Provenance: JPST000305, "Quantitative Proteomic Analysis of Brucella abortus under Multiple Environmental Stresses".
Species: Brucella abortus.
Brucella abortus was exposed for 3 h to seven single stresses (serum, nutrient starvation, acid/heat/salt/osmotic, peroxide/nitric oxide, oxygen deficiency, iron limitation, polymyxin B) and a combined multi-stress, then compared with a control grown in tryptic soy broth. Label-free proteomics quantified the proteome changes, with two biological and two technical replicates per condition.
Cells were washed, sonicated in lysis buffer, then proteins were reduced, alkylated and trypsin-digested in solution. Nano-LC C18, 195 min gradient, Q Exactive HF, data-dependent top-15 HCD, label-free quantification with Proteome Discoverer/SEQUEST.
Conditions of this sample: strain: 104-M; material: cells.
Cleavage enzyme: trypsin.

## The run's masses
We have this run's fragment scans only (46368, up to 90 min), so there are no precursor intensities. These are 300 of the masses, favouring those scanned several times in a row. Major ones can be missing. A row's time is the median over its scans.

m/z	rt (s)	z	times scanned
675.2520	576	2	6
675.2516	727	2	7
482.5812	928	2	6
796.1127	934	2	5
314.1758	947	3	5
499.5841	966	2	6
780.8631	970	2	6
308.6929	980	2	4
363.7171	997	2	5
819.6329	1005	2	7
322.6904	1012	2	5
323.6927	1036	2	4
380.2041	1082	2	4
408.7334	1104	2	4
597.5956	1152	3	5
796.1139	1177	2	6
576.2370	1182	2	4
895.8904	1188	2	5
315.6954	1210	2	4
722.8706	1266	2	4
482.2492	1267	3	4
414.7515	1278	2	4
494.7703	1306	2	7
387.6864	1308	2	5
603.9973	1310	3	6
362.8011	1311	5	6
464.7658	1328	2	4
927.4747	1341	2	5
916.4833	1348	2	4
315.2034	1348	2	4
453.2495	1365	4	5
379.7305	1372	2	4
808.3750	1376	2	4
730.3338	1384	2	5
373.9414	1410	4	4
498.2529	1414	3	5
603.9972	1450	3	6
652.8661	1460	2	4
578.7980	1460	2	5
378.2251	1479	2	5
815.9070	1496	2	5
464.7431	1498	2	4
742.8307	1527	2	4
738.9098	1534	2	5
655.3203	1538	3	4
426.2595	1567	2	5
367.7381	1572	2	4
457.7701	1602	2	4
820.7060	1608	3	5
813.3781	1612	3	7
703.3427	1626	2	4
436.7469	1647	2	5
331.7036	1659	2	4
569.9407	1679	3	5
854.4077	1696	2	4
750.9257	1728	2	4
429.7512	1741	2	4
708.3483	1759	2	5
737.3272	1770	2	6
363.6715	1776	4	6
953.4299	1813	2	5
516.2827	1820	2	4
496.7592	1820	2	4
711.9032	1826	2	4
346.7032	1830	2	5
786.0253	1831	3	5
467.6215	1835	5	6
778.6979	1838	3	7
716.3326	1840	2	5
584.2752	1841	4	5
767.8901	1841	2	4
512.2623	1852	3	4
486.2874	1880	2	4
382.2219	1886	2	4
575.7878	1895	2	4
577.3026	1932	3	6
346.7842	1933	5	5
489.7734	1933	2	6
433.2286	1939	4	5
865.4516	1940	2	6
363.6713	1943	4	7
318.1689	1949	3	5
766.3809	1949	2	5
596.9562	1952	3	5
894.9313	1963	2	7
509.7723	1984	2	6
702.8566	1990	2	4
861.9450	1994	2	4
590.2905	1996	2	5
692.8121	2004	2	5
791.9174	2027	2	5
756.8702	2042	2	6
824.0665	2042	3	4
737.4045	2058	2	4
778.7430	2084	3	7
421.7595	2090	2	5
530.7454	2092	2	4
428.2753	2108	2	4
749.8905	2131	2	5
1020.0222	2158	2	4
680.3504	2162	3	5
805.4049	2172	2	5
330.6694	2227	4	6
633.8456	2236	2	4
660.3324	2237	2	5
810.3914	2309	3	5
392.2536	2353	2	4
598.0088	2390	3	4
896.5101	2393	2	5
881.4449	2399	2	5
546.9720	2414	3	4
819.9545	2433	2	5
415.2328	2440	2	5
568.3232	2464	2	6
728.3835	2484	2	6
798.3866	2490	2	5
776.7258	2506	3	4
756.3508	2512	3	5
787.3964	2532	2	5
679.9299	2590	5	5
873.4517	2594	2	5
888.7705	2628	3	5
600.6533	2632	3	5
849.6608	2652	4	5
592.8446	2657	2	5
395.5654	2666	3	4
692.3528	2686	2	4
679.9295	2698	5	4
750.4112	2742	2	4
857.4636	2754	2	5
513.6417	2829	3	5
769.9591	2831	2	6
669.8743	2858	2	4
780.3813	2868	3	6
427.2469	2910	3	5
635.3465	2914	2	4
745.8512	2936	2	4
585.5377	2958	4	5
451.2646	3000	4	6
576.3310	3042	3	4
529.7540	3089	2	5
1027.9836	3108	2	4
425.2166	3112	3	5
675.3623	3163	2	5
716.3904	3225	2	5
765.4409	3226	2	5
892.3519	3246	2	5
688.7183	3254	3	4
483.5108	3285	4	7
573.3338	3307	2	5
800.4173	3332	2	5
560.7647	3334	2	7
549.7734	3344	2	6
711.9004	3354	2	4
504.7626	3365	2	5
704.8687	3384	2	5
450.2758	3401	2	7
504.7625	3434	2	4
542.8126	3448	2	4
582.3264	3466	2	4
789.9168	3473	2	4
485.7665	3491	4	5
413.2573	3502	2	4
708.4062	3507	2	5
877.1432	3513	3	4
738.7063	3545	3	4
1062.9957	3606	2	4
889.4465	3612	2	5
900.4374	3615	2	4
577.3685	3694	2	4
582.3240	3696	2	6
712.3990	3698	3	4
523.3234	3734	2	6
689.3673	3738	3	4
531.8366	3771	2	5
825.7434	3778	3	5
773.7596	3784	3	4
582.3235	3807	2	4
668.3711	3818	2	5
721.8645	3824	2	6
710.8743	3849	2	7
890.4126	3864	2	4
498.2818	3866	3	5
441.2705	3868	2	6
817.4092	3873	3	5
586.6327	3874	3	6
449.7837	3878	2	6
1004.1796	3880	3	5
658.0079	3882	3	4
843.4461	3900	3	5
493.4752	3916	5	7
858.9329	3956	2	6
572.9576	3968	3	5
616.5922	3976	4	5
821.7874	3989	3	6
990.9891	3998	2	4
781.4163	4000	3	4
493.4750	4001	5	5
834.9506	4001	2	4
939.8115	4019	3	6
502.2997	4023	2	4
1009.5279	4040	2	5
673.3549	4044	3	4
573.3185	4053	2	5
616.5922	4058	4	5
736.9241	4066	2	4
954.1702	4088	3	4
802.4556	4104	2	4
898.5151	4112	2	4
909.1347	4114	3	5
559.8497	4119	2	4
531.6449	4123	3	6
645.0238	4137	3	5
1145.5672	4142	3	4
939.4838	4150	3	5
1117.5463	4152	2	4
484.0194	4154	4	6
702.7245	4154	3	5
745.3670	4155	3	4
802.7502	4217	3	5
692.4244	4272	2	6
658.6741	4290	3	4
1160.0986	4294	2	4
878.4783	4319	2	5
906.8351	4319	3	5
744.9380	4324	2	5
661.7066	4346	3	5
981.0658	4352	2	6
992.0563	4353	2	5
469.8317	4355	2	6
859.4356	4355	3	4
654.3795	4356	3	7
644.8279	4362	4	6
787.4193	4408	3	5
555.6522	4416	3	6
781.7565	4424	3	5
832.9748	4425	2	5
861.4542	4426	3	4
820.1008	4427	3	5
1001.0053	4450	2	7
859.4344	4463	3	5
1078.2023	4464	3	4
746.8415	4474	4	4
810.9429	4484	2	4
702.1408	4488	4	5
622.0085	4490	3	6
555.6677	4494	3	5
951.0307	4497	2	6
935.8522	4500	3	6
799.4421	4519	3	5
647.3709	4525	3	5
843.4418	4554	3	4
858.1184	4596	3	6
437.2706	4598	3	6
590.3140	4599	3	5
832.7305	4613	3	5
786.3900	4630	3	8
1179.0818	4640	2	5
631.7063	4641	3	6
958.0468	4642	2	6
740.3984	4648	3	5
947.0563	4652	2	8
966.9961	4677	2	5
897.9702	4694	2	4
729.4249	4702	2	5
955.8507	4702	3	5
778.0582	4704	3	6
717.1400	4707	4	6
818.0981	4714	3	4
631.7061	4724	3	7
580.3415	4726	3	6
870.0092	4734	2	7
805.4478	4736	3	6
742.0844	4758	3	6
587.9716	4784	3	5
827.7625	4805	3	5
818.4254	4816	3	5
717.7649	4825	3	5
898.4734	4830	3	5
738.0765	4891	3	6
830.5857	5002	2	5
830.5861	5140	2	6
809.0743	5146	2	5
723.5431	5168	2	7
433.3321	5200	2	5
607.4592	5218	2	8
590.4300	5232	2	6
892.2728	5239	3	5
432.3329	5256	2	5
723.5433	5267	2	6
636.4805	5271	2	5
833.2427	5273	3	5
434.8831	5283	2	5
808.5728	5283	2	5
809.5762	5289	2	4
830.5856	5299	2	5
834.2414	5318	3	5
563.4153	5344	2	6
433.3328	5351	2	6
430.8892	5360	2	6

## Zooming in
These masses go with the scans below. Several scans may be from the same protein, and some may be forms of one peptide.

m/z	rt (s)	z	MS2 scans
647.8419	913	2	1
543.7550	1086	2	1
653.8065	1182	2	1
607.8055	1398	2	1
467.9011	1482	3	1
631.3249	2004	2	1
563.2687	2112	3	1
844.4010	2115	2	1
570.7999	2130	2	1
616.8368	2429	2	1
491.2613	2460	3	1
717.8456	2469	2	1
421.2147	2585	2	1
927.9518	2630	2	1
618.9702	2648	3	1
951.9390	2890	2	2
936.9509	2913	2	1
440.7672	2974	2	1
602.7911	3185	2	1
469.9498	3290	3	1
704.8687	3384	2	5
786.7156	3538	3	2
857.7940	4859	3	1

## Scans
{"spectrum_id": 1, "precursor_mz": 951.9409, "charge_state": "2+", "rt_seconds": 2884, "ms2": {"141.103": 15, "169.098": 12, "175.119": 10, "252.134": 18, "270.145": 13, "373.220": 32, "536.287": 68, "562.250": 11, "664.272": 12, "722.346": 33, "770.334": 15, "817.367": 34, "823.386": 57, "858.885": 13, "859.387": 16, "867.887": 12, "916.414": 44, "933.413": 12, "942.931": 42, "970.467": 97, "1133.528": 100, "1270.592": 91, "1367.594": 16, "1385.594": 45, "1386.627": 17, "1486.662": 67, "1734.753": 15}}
Annotated peaks:
ion	m/z
a(2)	141.103
b(2)	169.098
y(1)	175.119
b(3)-H2O	252.134
b(3)	270.145
y(3)	373.220
y(4)	536.287
int PTFTD	562.250
y(6)	722.346
b(7)	770.334
y(13)^2	817.367
y(7)	823.386
y(14)-H2O^2	858.885
y(14)-NH3^2	859.387
y(14)^2	867.887
y(15)^2	916.414
b(8)	933.413
p-H2O^2	942.931
y(8)	970.467
y(9)	1133.528
y(10)	1270.592
b(12)	1367.594
y(11)	1385.594
y(12)	1486.662
y(14)	1734.753
Matches:
#1 APTFTDHYFTGEYPTR, high, 99%
Source protein: Amidophosphoribosyltransferase (purF, Q57ES1)

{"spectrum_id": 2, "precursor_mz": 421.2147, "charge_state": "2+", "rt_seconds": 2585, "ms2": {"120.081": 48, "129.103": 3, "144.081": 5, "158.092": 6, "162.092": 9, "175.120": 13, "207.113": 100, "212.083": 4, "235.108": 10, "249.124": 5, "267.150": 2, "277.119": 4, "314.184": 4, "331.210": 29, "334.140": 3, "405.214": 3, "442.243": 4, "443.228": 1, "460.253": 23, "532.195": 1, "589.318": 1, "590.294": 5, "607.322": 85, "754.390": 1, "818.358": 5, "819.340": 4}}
Annotated peaks:
ion	m/z
F immonium	120.081
y(1)-NH3	158.092
y(1)	175.120
a(2)	207.113
b(2)	235.108
int FE-CO	249.124
int FE	277.119
y(3)-NH3	314.184
y(3)	331.210
int FEG	334.140
y(4)-H2O	442.243
y(4)-NH3	443.228
y(4)	460.253
y(5)-NH3	590.294
y(5)	607.322
y(6)	754.390
Matches:
#1 SFFEGVR, high, 99%
Source protein: RDD domain-containing protein (BruAb1_0773, Q57DZ3)

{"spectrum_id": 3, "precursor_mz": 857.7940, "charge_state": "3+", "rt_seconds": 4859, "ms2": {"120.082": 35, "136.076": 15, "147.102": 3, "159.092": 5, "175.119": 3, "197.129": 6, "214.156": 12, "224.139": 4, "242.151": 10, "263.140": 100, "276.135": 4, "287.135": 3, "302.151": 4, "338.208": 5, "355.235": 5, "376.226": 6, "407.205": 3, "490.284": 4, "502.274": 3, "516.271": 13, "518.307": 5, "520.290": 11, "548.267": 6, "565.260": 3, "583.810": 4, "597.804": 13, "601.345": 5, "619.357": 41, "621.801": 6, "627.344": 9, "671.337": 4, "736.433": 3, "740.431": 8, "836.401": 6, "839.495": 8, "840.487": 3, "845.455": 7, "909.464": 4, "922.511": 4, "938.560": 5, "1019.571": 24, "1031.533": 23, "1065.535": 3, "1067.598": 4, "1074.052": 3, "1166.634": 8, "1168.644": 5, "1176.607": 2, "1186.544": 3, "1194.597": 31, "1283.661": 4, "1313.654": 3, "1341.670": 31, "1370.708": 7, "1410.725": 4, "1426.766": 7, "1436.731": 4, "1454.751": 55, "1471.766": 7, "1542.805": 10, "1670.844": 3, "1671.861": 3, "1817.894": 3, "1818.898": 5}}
Annotated peaks:
ion	m/z
F immonium	120.082
y(1)	175.119
a(2)	214.156
b(2)-H2O	224.139
b(2)	242.151
int ASGA	287.135
b(3)-NH3	338.208
b(3)	355.235
y(4)	490.284
y(5)	627.344
b(8)-H2O	736.433
y(6)	740.431
y(7)	839.495
y(16)^2	909.464
y(8)	938.560
y(9)	1067.598
y(10)	1168.644
y(11)	1283.661
y(12)	1370.708
y(13)-NH3	1454.751
y(13)	1471.766
y(14)	1542.805
y(15)	1670.844
y(15) M+1	1671.861
y(16)	1817.894
y(16) M+1	1818.898
Matches:
#1 QLIASGAIFQATSDTEVVLHMIAR, high, 99%
Source protein: Amidophosphoribosyltransferase (purF, Q57ES1)

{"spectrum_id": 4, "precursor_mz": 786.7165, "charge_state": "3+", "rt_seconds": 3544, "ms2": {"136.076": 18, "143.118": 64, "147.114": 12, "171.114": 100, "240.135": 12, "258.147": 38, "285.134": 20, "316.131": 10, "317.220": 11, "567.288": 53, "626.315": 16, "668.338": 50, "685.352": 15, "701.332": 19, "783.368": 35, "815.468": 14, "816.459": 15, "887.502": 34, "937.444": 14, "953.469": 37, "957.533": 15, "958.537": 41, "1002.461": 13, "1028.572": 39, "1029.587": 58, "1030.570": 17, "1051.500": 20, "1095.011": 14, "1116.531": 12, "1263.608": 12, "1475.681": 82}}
Annotated peaks:
ion	m/z
Y immonium	136.076
a(2)	143.118
y(1)	147.114
b(2)	171.114
b(3)-H2O	240.135
b(3)	258.147
int FH	285.134
int SPM	316.131
y(5)	567.288
int PMIFH	626.315
y(6)	668.338
y(7)	783.368
y(9)	953.469
y(17)^2	1002.461
y(10)	1116.531
y(11)	1263.608
y(13)	1475.681
Matches:
#1 VASPMIFHPDFYGIDTPHADK, high, 99%
Source protein: Amidophosphoribosyltransferase (purF, Q57ES1)
Probable second peptide in the scan: GDLSGIAAAGVLNDGLK, charge 2, m/z 785.93; its peaks: y(3) 317.220, b(8) 685.352, y(8) 815.468, y(10) 957.533, y(11) 1028.572

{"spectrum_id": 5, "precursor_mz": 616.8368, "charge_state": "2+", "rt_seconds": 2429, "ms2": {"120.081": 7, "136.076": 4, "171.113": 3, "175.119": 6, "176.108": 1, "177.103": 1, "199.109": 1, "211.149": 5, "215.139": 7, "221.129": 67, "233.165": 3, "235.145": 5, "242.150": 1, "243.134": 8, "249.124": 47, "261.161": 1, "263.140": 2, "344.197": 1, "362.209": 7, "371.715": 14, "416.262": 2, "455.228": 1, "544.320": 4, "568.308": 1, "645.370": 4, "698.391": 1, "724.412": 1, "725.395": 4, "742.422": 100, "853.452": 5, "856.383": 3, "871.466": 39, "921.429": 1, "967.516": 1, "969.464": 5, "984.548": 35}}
Annotated peaks:
ion	m/z
F immonium	120.081
int PT-CO	171.113
y(1)	175.119
int PT	199.109
int IE-CO	215.139
a(2)	221.129
int FI-CO	233.165
int QI	242.150
int IE	243.134
b(2)	249.124
int FI	261.161
b(3)-H2O	344.197
b(3)	362.209
y(6)^2	371.715
y(3)	416.262
int PTQQ	455.228
y(4)	544.320
int PTQQI	568.308
y(5)	645.370
y(6)-H2O	724.412
y(6)-NH3	725.395
y(6)	742.422
y(7)-H2O	853.452
y(7)	871.466
y(8)-NH3	967.516
y(8)	984.548
Matches:
#1 TFIEPTQQIR, high, 99%
Source protein: Amidophosphoribosyltransferase (purF, Q57ES1)

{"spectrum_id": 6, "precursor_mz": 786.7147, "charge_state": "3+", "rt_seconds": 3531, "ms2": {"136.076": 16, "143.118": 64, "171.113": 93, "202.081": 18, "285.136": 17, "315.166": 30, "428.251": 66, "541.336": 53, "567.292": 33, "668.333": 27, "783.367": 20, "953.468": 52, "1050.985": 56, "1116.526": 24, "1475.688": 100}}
Same precursor as scan 4 and at about the same time. Shared peaks include that scan's b(2), y(5), y(6), y(7), y(9), y(10) and y(13).
Annotated peaks:
ion	m/z
Y immonium	136.076
a(2)	143.118
b(2)	171.113
int FH	285.136
y(3)-H2O	315.166
y(5)	567.292
y(6)	668.333
y(7)	783.367
y(9)	953.468
y(18)^2	1050.985
y(10)	1116.526
y(13)	1475.688
Matches:
#1 VASPMIFHPDFYGIDTPHADK, fairly high, 90%
Source protein: Amidophosphoribosyltransferase (purF, Q57ES1)

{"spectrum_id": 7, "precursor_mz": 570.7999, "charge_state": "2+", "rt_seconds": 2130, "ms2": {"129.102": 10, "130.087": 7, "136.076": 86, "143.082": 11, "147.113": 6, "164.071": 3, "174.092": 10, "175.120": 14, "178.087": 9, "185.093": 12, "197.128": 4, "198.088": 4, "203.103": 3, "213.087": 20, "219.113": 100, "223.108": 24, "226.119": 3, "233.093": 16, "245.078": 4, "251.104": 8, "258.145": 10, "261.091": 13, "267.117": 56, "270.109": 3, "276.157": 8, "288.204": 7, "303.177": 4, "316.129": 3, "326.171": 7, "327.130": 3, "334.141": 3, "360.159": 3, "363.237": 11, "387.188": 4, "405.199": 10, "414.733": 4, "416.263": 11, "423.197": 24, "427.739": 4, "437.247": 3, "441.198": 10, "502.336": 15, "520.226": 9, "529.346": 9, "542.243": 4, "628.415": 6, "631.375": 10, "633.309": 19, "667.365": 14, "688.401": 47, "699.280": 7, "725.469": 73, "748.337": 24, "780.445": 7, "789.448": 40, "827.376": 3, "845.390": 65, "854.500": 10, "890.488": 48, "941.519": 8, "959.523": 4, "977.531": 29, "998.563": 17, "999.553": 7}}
Annotated peaks:
ion	m/z
Y immonium	136.076
y(1)	175.120
a(2)	223.108
b(2)-H2O	233.093
b(2)	251.104
y(2)	288.204
b(3)-H2O	334.141
y(4)	502.336
y(5)	631.375
y(6)	688.401
y(7)	789.448
y(8)	890.488
y(9)-H2O	959.523
y(9)	977.531
Matches:
#1 YSTTGETILR, high, 99%
Source protein: Amidophosphoribosyltransferase (purF, Q57ES1)
Probable second peptide in the scan: YMPDIDEEK, charge 2, m/z 570.25; its peaks: y(1) 147.113, y(2) 276.157, y(3) 405.199, y(4) 520.226, y(5) 633.309, y(6) 748.337, y(7) 845.390

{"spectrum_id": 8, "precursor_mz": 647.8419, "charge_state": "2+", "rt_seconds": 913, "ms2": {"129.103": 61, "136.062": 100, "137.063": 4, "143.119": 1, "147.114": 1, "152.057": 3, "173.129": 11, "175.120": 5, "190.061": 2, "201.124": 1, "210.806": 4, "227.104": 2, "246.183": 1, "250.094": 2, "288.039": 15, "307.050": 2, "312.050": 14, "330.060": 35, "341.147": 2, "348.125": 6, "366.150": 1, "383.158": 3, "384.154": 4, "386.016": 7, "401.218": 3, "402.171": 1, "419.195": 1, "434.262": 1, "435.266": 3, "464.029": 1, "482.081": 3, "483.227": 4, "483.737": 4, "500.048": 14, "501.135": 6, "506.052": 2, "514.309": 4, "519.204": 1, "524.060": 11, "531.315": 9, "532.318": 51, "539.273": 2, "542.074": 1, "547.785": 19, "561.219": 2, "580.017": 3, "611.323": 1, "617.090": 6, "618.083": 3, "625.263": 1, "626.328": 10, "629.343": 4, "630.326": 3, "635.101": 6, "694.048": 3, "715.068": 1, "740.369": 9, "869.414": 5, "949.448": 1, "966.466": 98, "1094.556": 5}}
Annotated peaks:
ion	m/z
a(2)	173.129
y(1)	175.120
b(2)	201.124
int PEN	341.147
y(3)	401.218
y(8)^2	483.737
y(9)-NH3^2	539.273
y(9)^2	547.785
y(5)	626.328
y(6)	740.369
y(7)	869.414
y(8)-NH3	949.448
y(8)	966.466
y(9)	1094.556
Matches:
#1 SIKPENPQPER, high, 99%
Source protein: Amidophosphoribosyltransferase (purF, Q57ES1)

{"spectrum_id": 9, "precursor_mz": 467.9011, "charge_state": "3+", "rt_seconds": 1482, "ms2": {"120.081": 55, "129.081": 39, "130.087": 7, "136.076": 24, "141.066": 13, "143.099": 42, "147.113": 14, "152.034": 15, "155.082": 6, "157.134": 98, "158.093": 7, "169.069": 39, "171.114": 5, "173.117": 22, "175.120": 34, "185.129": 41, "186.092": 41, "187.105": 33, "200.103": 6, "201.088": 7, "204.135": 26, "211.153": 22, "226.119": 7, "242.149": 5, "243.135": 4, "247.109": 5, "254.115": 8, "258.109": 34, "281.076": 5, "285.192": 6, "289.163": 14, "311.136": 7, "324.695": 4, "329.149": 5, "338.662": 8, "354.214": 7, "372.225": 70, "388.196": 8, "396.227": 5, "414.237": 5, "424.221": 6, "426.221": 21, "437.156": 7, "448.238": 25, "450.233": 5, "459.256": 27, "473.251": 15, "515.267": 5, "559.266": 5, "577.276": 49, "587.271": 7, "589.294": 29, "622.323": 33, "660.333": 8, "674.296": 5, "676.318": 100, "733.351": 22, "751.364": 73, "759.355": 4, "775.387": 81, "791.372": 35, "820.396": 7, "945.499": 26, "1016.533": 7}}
Annotated peaks:
ion	m/z
Y immonium	136.076
a(2)	158.093
y(1)	175.120
int AAG	200.103
int AGI	242.149
y(2)	289.163
int QEA-H2O	311.136
int QEA	329.149
y(5)^2	338.662
y(6)^2	388.196
y(3)	426.221
y(8)^2	473.251
y(4)	589.294
y(5)	676.318
y(6)	775.387
y(8)	945.499
y(9)	1016.533
Matches:
#1 GQEAAGIVSYHNR, high, 99%
Source protein: Amidophosphoribosyltransferase (purF, Q57ES1)
Probable second peptide in the scan: ALEYSPAGK, charge 2, m/z 468.25; its peaks: y(1) 147.113, b(2) 185.129, y(2) 204.135, y(4) 372.225, y(5) 459.256, y(6) 622.323, y(7) 751.364

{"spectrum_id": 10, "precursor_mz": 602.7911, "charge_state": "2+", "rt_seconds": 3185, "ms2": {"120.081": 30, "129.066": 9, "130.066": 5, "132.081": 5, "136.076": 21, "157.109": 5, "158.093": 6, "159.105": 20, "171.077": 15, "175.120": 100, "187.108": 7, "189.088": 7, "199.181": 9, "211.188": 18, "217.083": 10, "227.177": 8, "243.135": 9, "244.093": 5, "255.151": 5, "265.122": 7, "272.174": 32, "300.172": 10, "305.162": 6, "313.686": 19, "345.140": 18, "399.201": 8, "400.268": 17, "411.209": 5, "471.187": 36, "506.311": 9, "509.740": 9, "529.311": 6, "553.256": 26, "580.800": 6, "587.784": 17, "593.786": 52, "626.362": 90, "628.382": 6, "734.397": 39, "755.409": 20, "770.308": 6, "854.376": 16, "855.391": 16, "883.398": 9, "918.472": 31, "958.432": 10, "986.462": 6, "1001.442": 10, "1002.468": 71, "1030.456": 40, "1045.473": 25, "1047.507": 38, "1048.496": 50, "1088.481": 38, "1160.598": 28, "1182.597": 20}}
Annotated peaks: nothing assigned
Matches: none found
Several fragments fit a peptide of similar m/z: TDQWLLEYEPEKPR, charge 3, m/z 601.97; its peaks: y(1) 175.120, b(2) 217.083, y(2) 272.174, b(3) 345.140, y(3) 400.268, y(4) 529.311, y(5) 626.362, y(6) 755.409, y(7) 918.472, y(8) 1047.507, y(9) 1160.598

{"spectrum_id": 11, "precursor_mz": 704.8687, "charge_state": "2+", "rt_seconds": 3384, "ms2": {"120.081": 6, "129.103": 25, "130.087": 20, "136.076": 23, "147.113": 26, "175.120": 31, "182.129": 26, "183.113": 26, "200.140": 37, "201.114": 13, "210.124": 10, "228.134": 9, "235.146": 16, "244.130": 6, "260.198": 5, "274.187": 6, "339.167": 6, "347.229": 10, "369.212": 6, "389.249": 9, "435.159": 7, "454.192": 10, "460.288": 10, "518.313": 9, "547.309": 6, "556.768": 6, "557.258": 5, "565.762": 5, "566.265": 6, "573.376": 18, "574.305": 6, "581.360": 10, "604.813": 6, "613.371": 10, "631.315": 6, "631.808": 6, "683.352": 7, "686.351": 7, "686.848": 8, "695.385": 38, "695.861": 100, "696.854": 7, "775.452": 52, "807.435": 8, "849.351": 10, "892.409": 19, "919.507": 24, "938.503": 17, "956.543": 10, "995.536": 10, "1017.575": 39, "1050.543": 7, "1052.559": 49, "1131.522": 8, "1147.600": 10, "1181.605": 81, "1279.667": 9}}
Annotated peaks:
ion	m/z
Y immonium	136.076
y(1)	175.120
a(2)	200.140
b(2)-H2O	210.124
b(2)	228.134
b(3)-H2O	339.167
y(3)	389.249
b(5)-NH3	454.192
y(4)	460.288
y(5)	573.376
p-H2O^2	695.861
y(7)	775.452
y(8)	938.503
y(9)	995.536
y(10)	1052.559
y(11)	1181.605
Matches:
#1 QVEGGYAMLALTR, high, 99%
Source protein: Amidophosphoribosyltransferase (purF, Q57ES1)

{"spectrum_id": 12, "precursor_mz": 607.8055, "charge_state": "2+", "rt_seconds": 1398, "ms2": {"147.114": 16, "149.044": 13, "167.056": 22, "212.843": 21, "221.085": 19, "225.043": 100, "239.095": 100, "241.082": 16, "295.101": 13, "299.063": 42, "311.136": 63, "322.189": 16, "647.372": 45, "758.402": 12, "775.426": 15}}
Annotated peaks:
ion	m/z
y(1)	147.114
b(3)	311.136
y(6)	647.372
y(7)-NH3	758.402
y(7)	775.426
Matches:
#1 [-17.0265]-QAQEQTNATLK, fairly high, 90%
Source protein: Uncharacterized protein (BruAb1_1277, Q57CM0)

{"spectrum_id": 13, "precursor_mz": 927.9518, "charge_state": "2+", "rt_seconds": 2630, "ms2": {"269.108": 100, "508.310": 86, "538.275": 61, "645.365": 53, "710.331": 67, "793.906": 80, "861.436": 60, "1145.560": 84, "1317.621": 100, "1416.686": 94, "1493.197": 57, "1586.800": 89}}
Annotated peaks:
ion	m/z
b(2)	269.108
b(5)	538.275
y(6)	645.365
b(7)	710.331
y(15)^2	793.906
y(8)	861.436
y(10)	1145.560
y(12)	1317.621
y(13)	1416.686
y(15)	1586.800
Matches:
#1 HMGLVGDHFTDAATLNR, fairly high, 90%
Source protein: Amidophosphoribosyltransferase (purF, Q57ES1)

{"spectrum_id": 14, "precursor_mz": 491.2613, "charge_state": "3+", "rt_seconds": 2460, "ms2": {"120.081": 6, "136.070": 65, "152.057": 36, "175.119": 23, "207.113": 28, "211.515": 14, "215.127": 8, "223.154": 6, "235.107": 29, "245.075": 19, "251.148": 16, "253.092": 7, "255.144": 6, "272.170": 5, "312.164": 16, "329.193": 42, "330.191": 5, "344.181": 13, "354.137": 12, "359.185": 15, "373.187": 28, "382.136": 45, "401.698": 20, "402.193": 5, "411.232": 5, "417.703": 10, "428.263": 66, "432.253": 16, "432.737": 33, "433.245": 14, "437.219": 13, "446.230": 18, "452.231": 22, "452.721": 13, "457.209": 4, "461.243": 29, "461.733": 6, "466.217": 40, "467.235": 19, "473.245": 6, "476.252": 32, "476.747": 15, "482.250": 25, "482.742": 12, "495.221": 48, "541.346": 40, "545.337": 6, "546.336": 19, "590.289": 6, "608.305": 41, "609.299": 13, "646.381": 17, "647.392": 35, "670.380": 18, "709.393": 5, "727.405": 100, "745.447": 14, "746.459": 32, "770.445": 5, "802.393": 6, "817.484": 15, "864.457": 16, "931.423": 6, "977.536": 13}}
Annotated peaks:
ion	m/z
y(1)	175.119
int HI-CO	223.154
b(2)	245.075
int HI	251.148
int DH	253.092
y(2)-NH3	255.144
y(2)	272.170
y(3)-NH3	312.164
y(3)	329.193
a(3)	354.137
b(6)^2	373.187
b(3)	382.136
b(7)^2	401.698
y(4)-NH3	411.232
y(4)	428.263
y(8)^2	432.737
b(8)-H2O^2	457.209
b(8)^2	466.217
b(4)	495.221
y(5)	541.346
b(5)-H2O	590.289
b(5)	608.305
y(6)	670.380
y(7)-H2O	709.393
y(7)	727.405
b(7)	802.393
y(8)	864.457
b(8)	931.423
y(9)	977.536
Matches:
#1 [+42.0106]-SDHILHGEIVGPR, high, 99%
Source protein: RDD domain-containing protein (BruAb1_0773, Q57DZ3)

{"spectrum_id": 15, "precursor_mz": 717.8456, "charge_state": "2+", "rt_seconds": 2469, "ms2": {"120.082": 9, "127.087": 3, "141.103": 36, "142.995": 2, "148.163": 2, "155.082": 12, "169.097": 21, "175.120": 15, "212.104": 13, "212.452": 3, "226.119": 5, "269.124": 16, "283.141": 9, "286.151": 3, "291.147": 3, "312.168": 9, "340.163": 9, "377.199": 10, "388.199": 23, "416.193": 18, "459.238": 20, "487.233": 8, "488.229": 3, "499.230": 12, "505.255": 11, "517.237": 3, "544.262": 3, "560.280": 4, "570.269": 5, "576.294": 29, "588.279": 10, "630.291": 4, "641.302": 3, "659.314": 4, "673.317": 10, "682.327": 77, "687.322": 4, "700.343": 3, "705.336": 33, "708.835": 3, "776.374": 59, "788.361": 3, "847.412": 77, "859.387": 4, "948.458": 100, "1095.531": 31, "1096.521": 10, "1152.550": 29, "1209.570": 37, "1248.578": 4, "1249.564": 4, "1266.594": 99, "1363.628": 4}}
Annotated peaks:
ion	m/z
F immonium	120.082
int PG-CO	127.087
a(2)	141.103
int PG	155.082
b(2)	169.097
y(1)	175.120
int PGG	212.104
b(3)	226.119
int PGGG	269.124
b(4)	283.141
a(5)	312.168
b(5)	340.163
y(3)	377.199
int PGGGF	416.193
a(6)	459.238
b(6)	487.233
y(4)-NH3	488.229
y(4)	505.255
a(7)	560.280
b(7)-H2O	570.269
y(5)	576.294
b(7)	588.279
b(8)-H2O	641.302
b(8)	659.314
y(14)-H2O^2	673.317
y(14)^2	682.327
y(6)-H2O	687.322
y(6)	705.336
p-H2O^2	708.835
y(7)	776.374
y(8)	847.412
y(9)	948.458
y(10)	1095.531
y(11)	1152.550
y(12)	1209.570
y(13)-H2O	1248.578
y(13)-NH3	1249.564
y(13)	1266.594
Matches:
#1 APGGGFTAAEAQAMR, high, 99%
Source protein: Uncharacterized protein (BruAb1_1277, Q57CM0)

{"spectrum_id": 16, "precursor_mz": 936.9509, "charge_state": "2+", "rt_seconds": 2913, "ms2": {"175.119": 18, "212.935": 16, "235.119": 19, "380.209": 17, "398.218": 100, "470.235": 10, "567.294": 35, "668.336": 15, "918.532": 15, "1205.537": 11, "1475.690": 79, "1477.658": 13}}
Relative to scan 6, this peptide measures about 485.24 Da lighter. Shared peaks include scan 6's y(5), y(6) and y(13).
Annotated peaks:
ion	m/z
int HP	235.119
b(3)-H2O	380.209
b(3)	398.218
y(4)	470.235
y(5)	567.294
y(6)	668.336
y(13)	1475.690
Matches:
#1 IFHPDFYGIDTPHADK, fairly high, 90%
Source protein: Amidophosphoribosyltransferase (purF, Q57ES1)

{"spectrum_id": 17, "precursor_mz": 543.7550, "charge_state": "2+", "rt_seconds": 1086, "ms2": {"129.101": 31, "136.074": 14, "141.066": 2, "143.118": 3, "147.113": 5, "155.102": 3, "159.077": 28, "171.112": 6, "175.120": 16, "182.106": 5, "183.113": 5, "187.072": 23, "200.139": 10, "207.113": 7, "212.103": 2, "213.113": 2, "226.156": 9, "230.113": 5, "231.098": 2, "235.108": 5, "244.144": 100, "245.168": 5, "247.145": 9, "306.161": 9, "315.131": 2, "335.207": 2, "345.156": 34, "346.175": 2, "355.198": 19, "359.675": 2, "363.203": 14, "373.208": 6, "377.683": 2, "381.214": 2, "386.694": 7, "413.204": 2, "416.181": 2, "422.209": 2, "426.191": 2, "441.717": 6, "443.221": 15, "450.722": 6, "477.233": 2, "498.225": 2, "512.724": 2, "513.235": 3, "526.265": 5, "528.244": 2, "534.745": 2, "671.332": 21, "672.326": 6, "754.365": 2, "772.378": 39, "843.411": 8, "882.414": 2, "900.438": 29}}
Annotated peaks:
ion	m/z
a(2)	159.077
y(1)	175.120
b(2)	187.072
int GAT-H2O	212.103
int GAT	230.113
int TE	231.098
y(2)	306.161
b(4)	315.131
y(6)-H2O^2	377.683
y(6)^2	386.694
y(7)-H2O^2	413.204
b(5)	416.181
y(7)^2	422.209
y(3)-NH3	426.191
y(8)-H2O^2	441.717
y(3)	443.221
y(8)^2	450.722
y(9)-H2O^2	477.233
p-H2O^2	534.745
y(5)	671.332
y(6)-H2O	754.365
y(6)	772.378
y(7)	843.411
y(8)	900.438
Matches:
#1 DAGATEVHMR, high, 99%
Source protein: Amidophosphoribosyltransferase (purF, Q57ES1)

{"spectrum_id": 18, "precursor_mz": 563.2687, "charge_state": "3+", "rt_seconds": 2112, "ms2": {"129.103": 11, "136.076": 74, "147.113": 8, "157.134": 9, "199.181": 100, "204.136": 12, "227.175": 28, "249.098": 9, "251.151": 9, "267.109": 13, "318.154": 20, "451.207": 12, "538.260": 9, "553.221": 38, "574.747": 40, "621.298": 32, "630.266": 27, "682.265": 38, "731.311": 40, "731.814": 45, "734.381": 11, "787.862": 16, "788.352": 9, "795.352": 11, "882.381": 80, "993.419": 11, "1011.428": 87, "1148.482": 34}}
Annotated peaks:
ion	m/z
a(2)	199.181
b(2)	227.175
int HE-H2O	249.098
int HE	267.109
int ANQH	451.207
y(4)	553.221
y(9)^2	574.747
y(10)-NH3^2	630.266
y(5)	682.265
y(12)^2	731.311
y(12)^2 M+1	731.814
y(13)^2	787.862
y(6)	795.352
y(7)	882.381
y(8)-H2O	993.419
y(8)	1011.428
y(9)	1148.482
Matches:
#1 LLANQHESLESMC[+57.0215]R, high, 99%
Source protein: Amidophosphoribosyltransferase (purF, Q57ES1)

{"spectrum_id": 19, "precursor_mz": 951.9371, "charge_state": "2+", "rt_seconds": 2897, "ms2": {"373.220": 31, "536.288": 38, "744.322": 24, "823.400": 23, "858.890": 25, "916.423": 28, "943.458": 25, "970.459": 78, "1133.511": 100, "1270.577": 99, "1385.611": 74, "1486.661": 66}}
Same precursor as scan 1 and at about the same time. Shared peaks include that scan's y(4), y(7), y(8), y(9), y(10), y(11), y(12) and y(15)^2.
Annotated peaks:
ion	m/z
y(3)	373.220
y(4)	536.288
y(7)	823.400
y(14)-H2O^2	858.890
y(15)^2	916.423
y(8)	970.459
y(9)	1133.511
y(10)	1270.577
y(11)	1385.611
y(12)	1486.661
Matches:
#1 APTFTDHYFTGEYPTR, high, 99%
Source protein: Amidophosphoribosyltransferase (purF, Q57ES1)

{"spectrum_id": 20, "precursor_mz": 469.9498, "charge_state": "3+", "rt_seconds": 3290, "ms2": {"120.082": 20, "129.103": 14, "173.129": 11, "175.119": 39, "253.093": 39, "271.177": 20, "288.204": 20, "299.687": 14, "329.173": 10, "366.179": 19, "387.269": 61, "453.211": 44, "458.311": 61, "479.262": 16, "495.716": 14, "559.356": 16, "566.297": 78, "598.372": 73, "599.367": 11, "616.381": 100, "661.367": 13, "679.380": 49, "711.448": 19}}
Annotated peaks:
ion	m/z
a(2)	173.129
y(1)	175.119
int HD	253.093
y(2)-NH3	271.177
y(2)	288.204
y(6)-H2O^2	299.687
int HDL	366.179
y(3)	387.269
b(4)	453.211
y(4)	458.311
int HDLL	479.262
y(5)	559.356
b(5)	566.297
y(6)-H2O	598.372
y(6)	616.381
b(6)-H2O	661.367
b(6)	679.380
y(7)-H2O	711.448
Matches:
#1 TVHDLLLGTAVIR, high, 99%
Source protein: RDD domain-containing protein (BruAb1_0773, Q57DZ3)

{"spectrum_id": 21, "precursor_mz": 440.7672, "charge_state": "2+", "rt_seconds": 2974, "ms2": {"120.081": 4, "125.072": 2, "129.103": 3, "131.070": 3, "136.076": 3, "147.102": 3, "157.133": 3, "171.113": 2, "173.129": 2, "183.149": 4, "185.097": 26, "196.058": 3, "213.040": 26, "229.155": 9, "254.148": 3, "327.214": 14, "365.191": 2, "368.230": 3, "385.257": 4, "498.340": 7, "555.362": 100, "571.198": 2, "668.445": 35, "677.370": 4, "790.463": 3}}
Annotated peaks:
ion	m/z
int IG	171.113
y(2)	229.155
int GIR	327.214
y(3)-NH3	368.230
y(3)	385.257
y(4)	498.340
y(5)	555.362
y(6)	668.445
Matches:
#1 DPIGIRPL, high, 99%
Source protein: Amidophosphoribosyltransferase (purF, Q57ES1)

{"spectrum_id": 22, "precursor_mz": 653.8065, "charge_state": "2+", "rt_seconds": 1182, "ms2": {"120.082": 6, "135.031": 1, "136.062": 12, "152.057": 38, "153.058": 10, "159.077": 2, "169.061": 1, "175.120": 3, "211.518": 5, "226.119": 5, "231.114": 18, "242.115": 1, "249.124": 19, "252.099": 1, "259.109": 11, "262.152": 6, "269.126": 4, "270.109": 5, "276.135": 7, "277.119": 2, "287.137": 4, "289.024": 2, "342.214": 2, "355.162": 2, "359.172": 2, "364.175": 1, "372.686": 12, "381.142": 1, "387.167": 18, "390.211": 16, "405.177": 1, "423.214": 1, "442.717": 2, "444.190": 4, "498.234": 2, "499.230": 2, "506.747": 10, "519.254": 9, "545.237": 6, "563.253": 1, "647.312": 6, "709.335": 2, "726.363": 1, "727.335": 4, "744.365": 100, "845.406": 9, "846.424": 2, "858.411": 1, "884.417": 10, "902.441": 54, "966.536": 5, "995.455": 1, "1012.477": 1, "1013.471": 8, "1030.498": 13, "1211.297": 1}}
Annotated peaks:
ion	m/z
F immonium	120.082
int GT	159.077
y(1)	175.120
int PQ	226.119
a(2)	249.124
b(2)-H2O	259.109
y(2)	262.152
int QGT-H2O	269.126
int FQ	276.135
b(2)	277.119
int QGT	287.137
int PQE	355.162
y(7)-NH3^2	364.175
y(7)^2	372.686
b(3)-H2O	387.167
y(4)	390.211
b(3)	405.177
y(8)^2	423.214
y(9)-H2O^2	442.717
b(4)-H2O	444.190
y(10)-H2O^2	506.747
y(5)	519.254
b(5)-H2O	545.237
b(5)	563.253
y(6)	647.312
y(7)-H2O	726.363
y(7)-NH3	727.335
y(7)	744.365
y(8)	845.406
y(9)-H2O	884.417
y(9)	902.441
y(10)-H2O	1012.477
y(10)-NH3	1013.471
y(10)	1030.498
Matches:
#1 EFQGTPQEGASR, high, 99%
Source protein: Uncharacterized protein (BruAb1_1277, Q57CM0)

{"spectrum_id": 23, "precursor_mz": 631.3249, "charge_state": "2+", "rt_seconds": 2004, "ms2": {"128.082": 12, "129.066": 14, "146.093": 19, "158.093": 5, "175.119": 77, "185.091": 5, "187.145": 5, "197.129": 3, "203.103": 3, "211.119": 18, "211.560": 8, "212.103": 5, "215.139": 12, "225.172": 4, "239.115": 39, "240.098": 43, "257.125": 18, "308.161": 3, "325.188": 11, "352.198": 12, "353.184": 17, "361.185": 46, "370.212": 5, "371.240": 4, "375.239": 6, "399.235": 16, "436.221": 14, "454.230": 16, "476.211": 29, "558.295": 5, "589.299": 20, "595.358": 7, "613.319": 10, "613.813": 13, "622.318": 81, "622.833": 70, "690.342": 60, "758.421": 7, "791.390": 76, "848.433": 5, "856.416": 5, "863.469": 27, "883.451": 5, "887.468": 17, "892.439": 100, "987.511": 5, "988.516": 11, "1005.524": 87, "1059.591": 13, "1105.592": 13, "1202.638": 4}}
Annotated peaks:
ion	m/z
y(1)-NH3	158.093
y(1)	175.119
int TT-H2O	185.091
int LT-CO	187.145
int LT-H2O	197.129
int TT	203.103
int LT	215.139
b(2)-H2O	239.115
b(2)-NH3	240.098
b(2)	257.125
b(3)-H2O	352.198
b(3)-NH3	353.184
y(3)	361.185
b(3)	370.212
b(4)-NH3	454.230
y(4)	476.211
y(10)-H2O^2	558.295
y(5)	589.299
p-H2O^2	622.318
y(6)	690.342
y(7)	791.390
b(8)-H2O	883.451
y(8)	892.439
y(9)-H2O	987.511
y(9)	1005.524
Matches:
#1 QQLTTTLDADR, high, 99%
Source protein: Uncharacterized protein (BruAb1_1277, Q57CM0)
Probable second peptide in the scan: RLEPVYETVR, charge 2, m/z 631.35; its peaks: y(3) 375.239, b(3) 399.235, b(5) 595.358, b(6) 758.421, y(7) 863.469, b(7) 887.468, b(8) 988.516, y(9) 1105.592

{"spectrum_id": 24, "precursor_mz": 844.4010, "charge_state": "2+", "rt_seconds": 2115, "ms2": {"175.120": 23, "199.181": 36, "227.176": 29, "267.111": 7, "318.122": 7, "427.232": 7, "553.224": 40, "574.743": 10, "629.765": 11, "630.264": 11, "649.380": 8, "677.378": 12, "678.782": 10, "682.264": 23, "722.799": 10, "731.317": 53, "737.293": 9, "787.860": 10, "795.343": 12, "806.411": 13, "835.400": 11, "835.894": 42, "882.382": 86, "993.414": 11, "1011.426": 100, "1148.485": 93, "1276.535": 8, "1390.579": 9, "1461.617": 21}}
Same neutral mass as scan 18, in a different charge state and at about the same time. Recurring here: scan 18's y(5), y(6), y(7), y(8), y(9), y(9)^2, y(12)^2 and y(13)^2.
Annotated peaks:
ion	m/z
y(1)	175.120
a(2)	199.181
b(2)	227.176
int HE	267.111
y(2)-NH3	318.122
int LANQ	427.232
y(4)	553.224
y(9)^2	574.743
y(10)-H2O^2	629.765
y(10)-NH3^2	630.264
a(6)	649.380
b(6)	677.378
y(5)	682.264
y(12)-NH3^2	722.799
y(12)^2	731.317
y(13)^2	787.860
y(6)	795.343
b(7)	806.411
p-H2O^2	835.400
p-NH3^2	835.894
y(7)	882.382
y(8)-H2O	993.414
y(8)	1011.426
y(9)	1148.485
y(10)	1276.535
y(11)	1390.579
y(12)	1461.617
Matches:
#1 LLANQHESLESMC[+57.0215]R, high, 99%
Source protein: Amidophosphoribosyltransferase (purF, Q57ES1)

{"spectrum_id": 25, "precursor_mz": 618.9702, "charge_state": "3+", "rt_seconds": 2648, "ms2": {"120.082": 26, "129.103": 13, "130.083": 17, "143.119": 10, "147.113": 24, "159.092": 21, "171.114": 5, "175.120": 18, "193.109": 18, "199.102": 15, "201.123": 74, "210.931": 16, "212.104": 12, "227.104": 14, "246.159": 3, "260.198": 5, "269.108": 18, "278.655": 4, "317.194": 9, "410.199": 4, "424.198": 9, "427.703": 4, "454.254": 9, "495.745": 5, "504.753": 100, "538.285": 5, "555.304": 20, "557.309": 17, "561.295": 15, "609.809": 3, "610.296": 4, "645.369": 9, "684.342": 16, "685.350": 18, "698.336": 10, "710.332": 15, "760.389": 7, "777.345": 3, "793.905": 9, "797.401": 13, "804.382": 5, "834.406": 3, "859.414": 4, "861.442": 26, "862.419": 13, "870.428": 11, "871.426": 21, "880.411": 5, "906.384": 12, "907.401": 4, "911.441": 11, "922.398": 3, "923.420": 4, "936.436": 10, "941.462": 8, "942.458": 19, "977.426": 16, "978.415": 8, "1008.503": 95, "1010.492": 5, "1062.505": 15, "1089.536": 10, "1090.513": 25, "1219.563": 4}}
Same neutral mass as scan 13, in a different charge state and at about the same time. Recurring here: scan 13's b(2), b(5), b(7), y(6), y(8) and y(15)^2.
Annotated peaks:
ion	m/z
F immonium	120.082
y(1)	175.120
b(2)	269.108
b(8)^2	424.198
y(9)-H2O^2	495.745
y(9)^2	504.753
b(5)	538.285
y(5)-NH3	557.309
y(6)	645.369
b(7)	710.332
y(7)	760.389
y(15)^2	793.905
y(16)^2	859.414
y(8)	861.442
y(9)	1008.503
Matches:
#1 HMGLVGDHFTDAATLNR, high, 99%
Source protein: Amidophosphoribosyltransferase (purF, Q57ES1)

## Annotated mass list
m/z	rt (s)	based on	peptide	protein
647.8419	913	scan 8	SIKPENPQPER	purF
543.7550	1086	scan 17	DAGATEVHMR	purF
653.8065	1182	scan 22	EFQGTPQEGASR	Uncharacterized protein (Q57CM0)
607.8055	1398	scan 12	[-17.0265]-QAQEQTNATLK	Uncharacterized protein (Q57CM0)
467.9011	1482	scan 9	GQEAAGIVSYHNR	purF
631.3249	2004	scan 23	QQLTTTLDADR	Uncharacterized protein (Q57CM0)
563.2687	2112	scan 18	LLANQHESLESMC[+57.0215]R	purF
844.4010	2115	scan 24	LLANQHESLESMC[+57.0215]R	purF
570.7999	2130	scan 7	YSTTGETILR	purF
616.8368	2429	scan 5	TFIEPTQQIR	purF
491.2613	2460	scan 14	[+42.0106]-SDHILHGEIVGPR	RDD domain-containing protein (Q57DZ3)
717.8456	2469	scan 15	APGGGFTAAEAQAMR	Uncharacterized protein (Q57CM0)
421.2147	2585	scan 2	SFFEGVR	RDD domain-containing protein (Q57DZ3)
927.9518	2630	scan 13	HMGLVGDHFTDAATLNR	purF
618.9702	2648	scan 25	HMGLVGDHFTDAATLNR	purF
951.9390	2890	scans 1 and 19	APTFTDHYFTGEYPTR	purF
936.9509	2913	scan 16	IFHPDFYGIDTPHADK	purF
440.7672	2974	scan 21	DPIGIRPL	purF
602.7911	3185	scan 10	unknown	-
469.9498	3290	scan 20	TVHDLLLGTAVIR	RDD domain-containing protein (Q57DZ3)
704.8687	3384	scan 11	QVEGGYAMLALTR	purF
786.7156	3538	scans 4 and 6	VASPMIFHPDFYGIDTPHADK	purF
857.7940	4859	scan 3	QLIASGAIFQATSDTEVVLHMIAR	purF

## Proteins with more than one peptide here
- Scans 1, 3, 4, 5, 6, 7, 8, 9, 11, 13, 16, 17, 18, 19, 21, 24 and 25: 13 peptides of Amidophosphoribosyltransferase (purF, Q57ES1). These scans cover residues 37-49, 56-72, 84-93, 124-147, 163-175, 183-190, 239-249, 327-336, 378-422 and 450-465 of its 485 residues.
- Scans 2, 14 and 20: 3 peptides of RDD domain-containing protein (BruAb1_0773, Q57DZ3). These scans cover residues 2-14, 19-25 and 141-153 of its 156 residues.
- Scans 12, 15, 22 and 23: 4 peptides of Uncharacterized protein (BruAb1_1277, Q57CM0). These scans cover residues 57-68, 92-102, 110-124 and 126-136 of its 143 residues.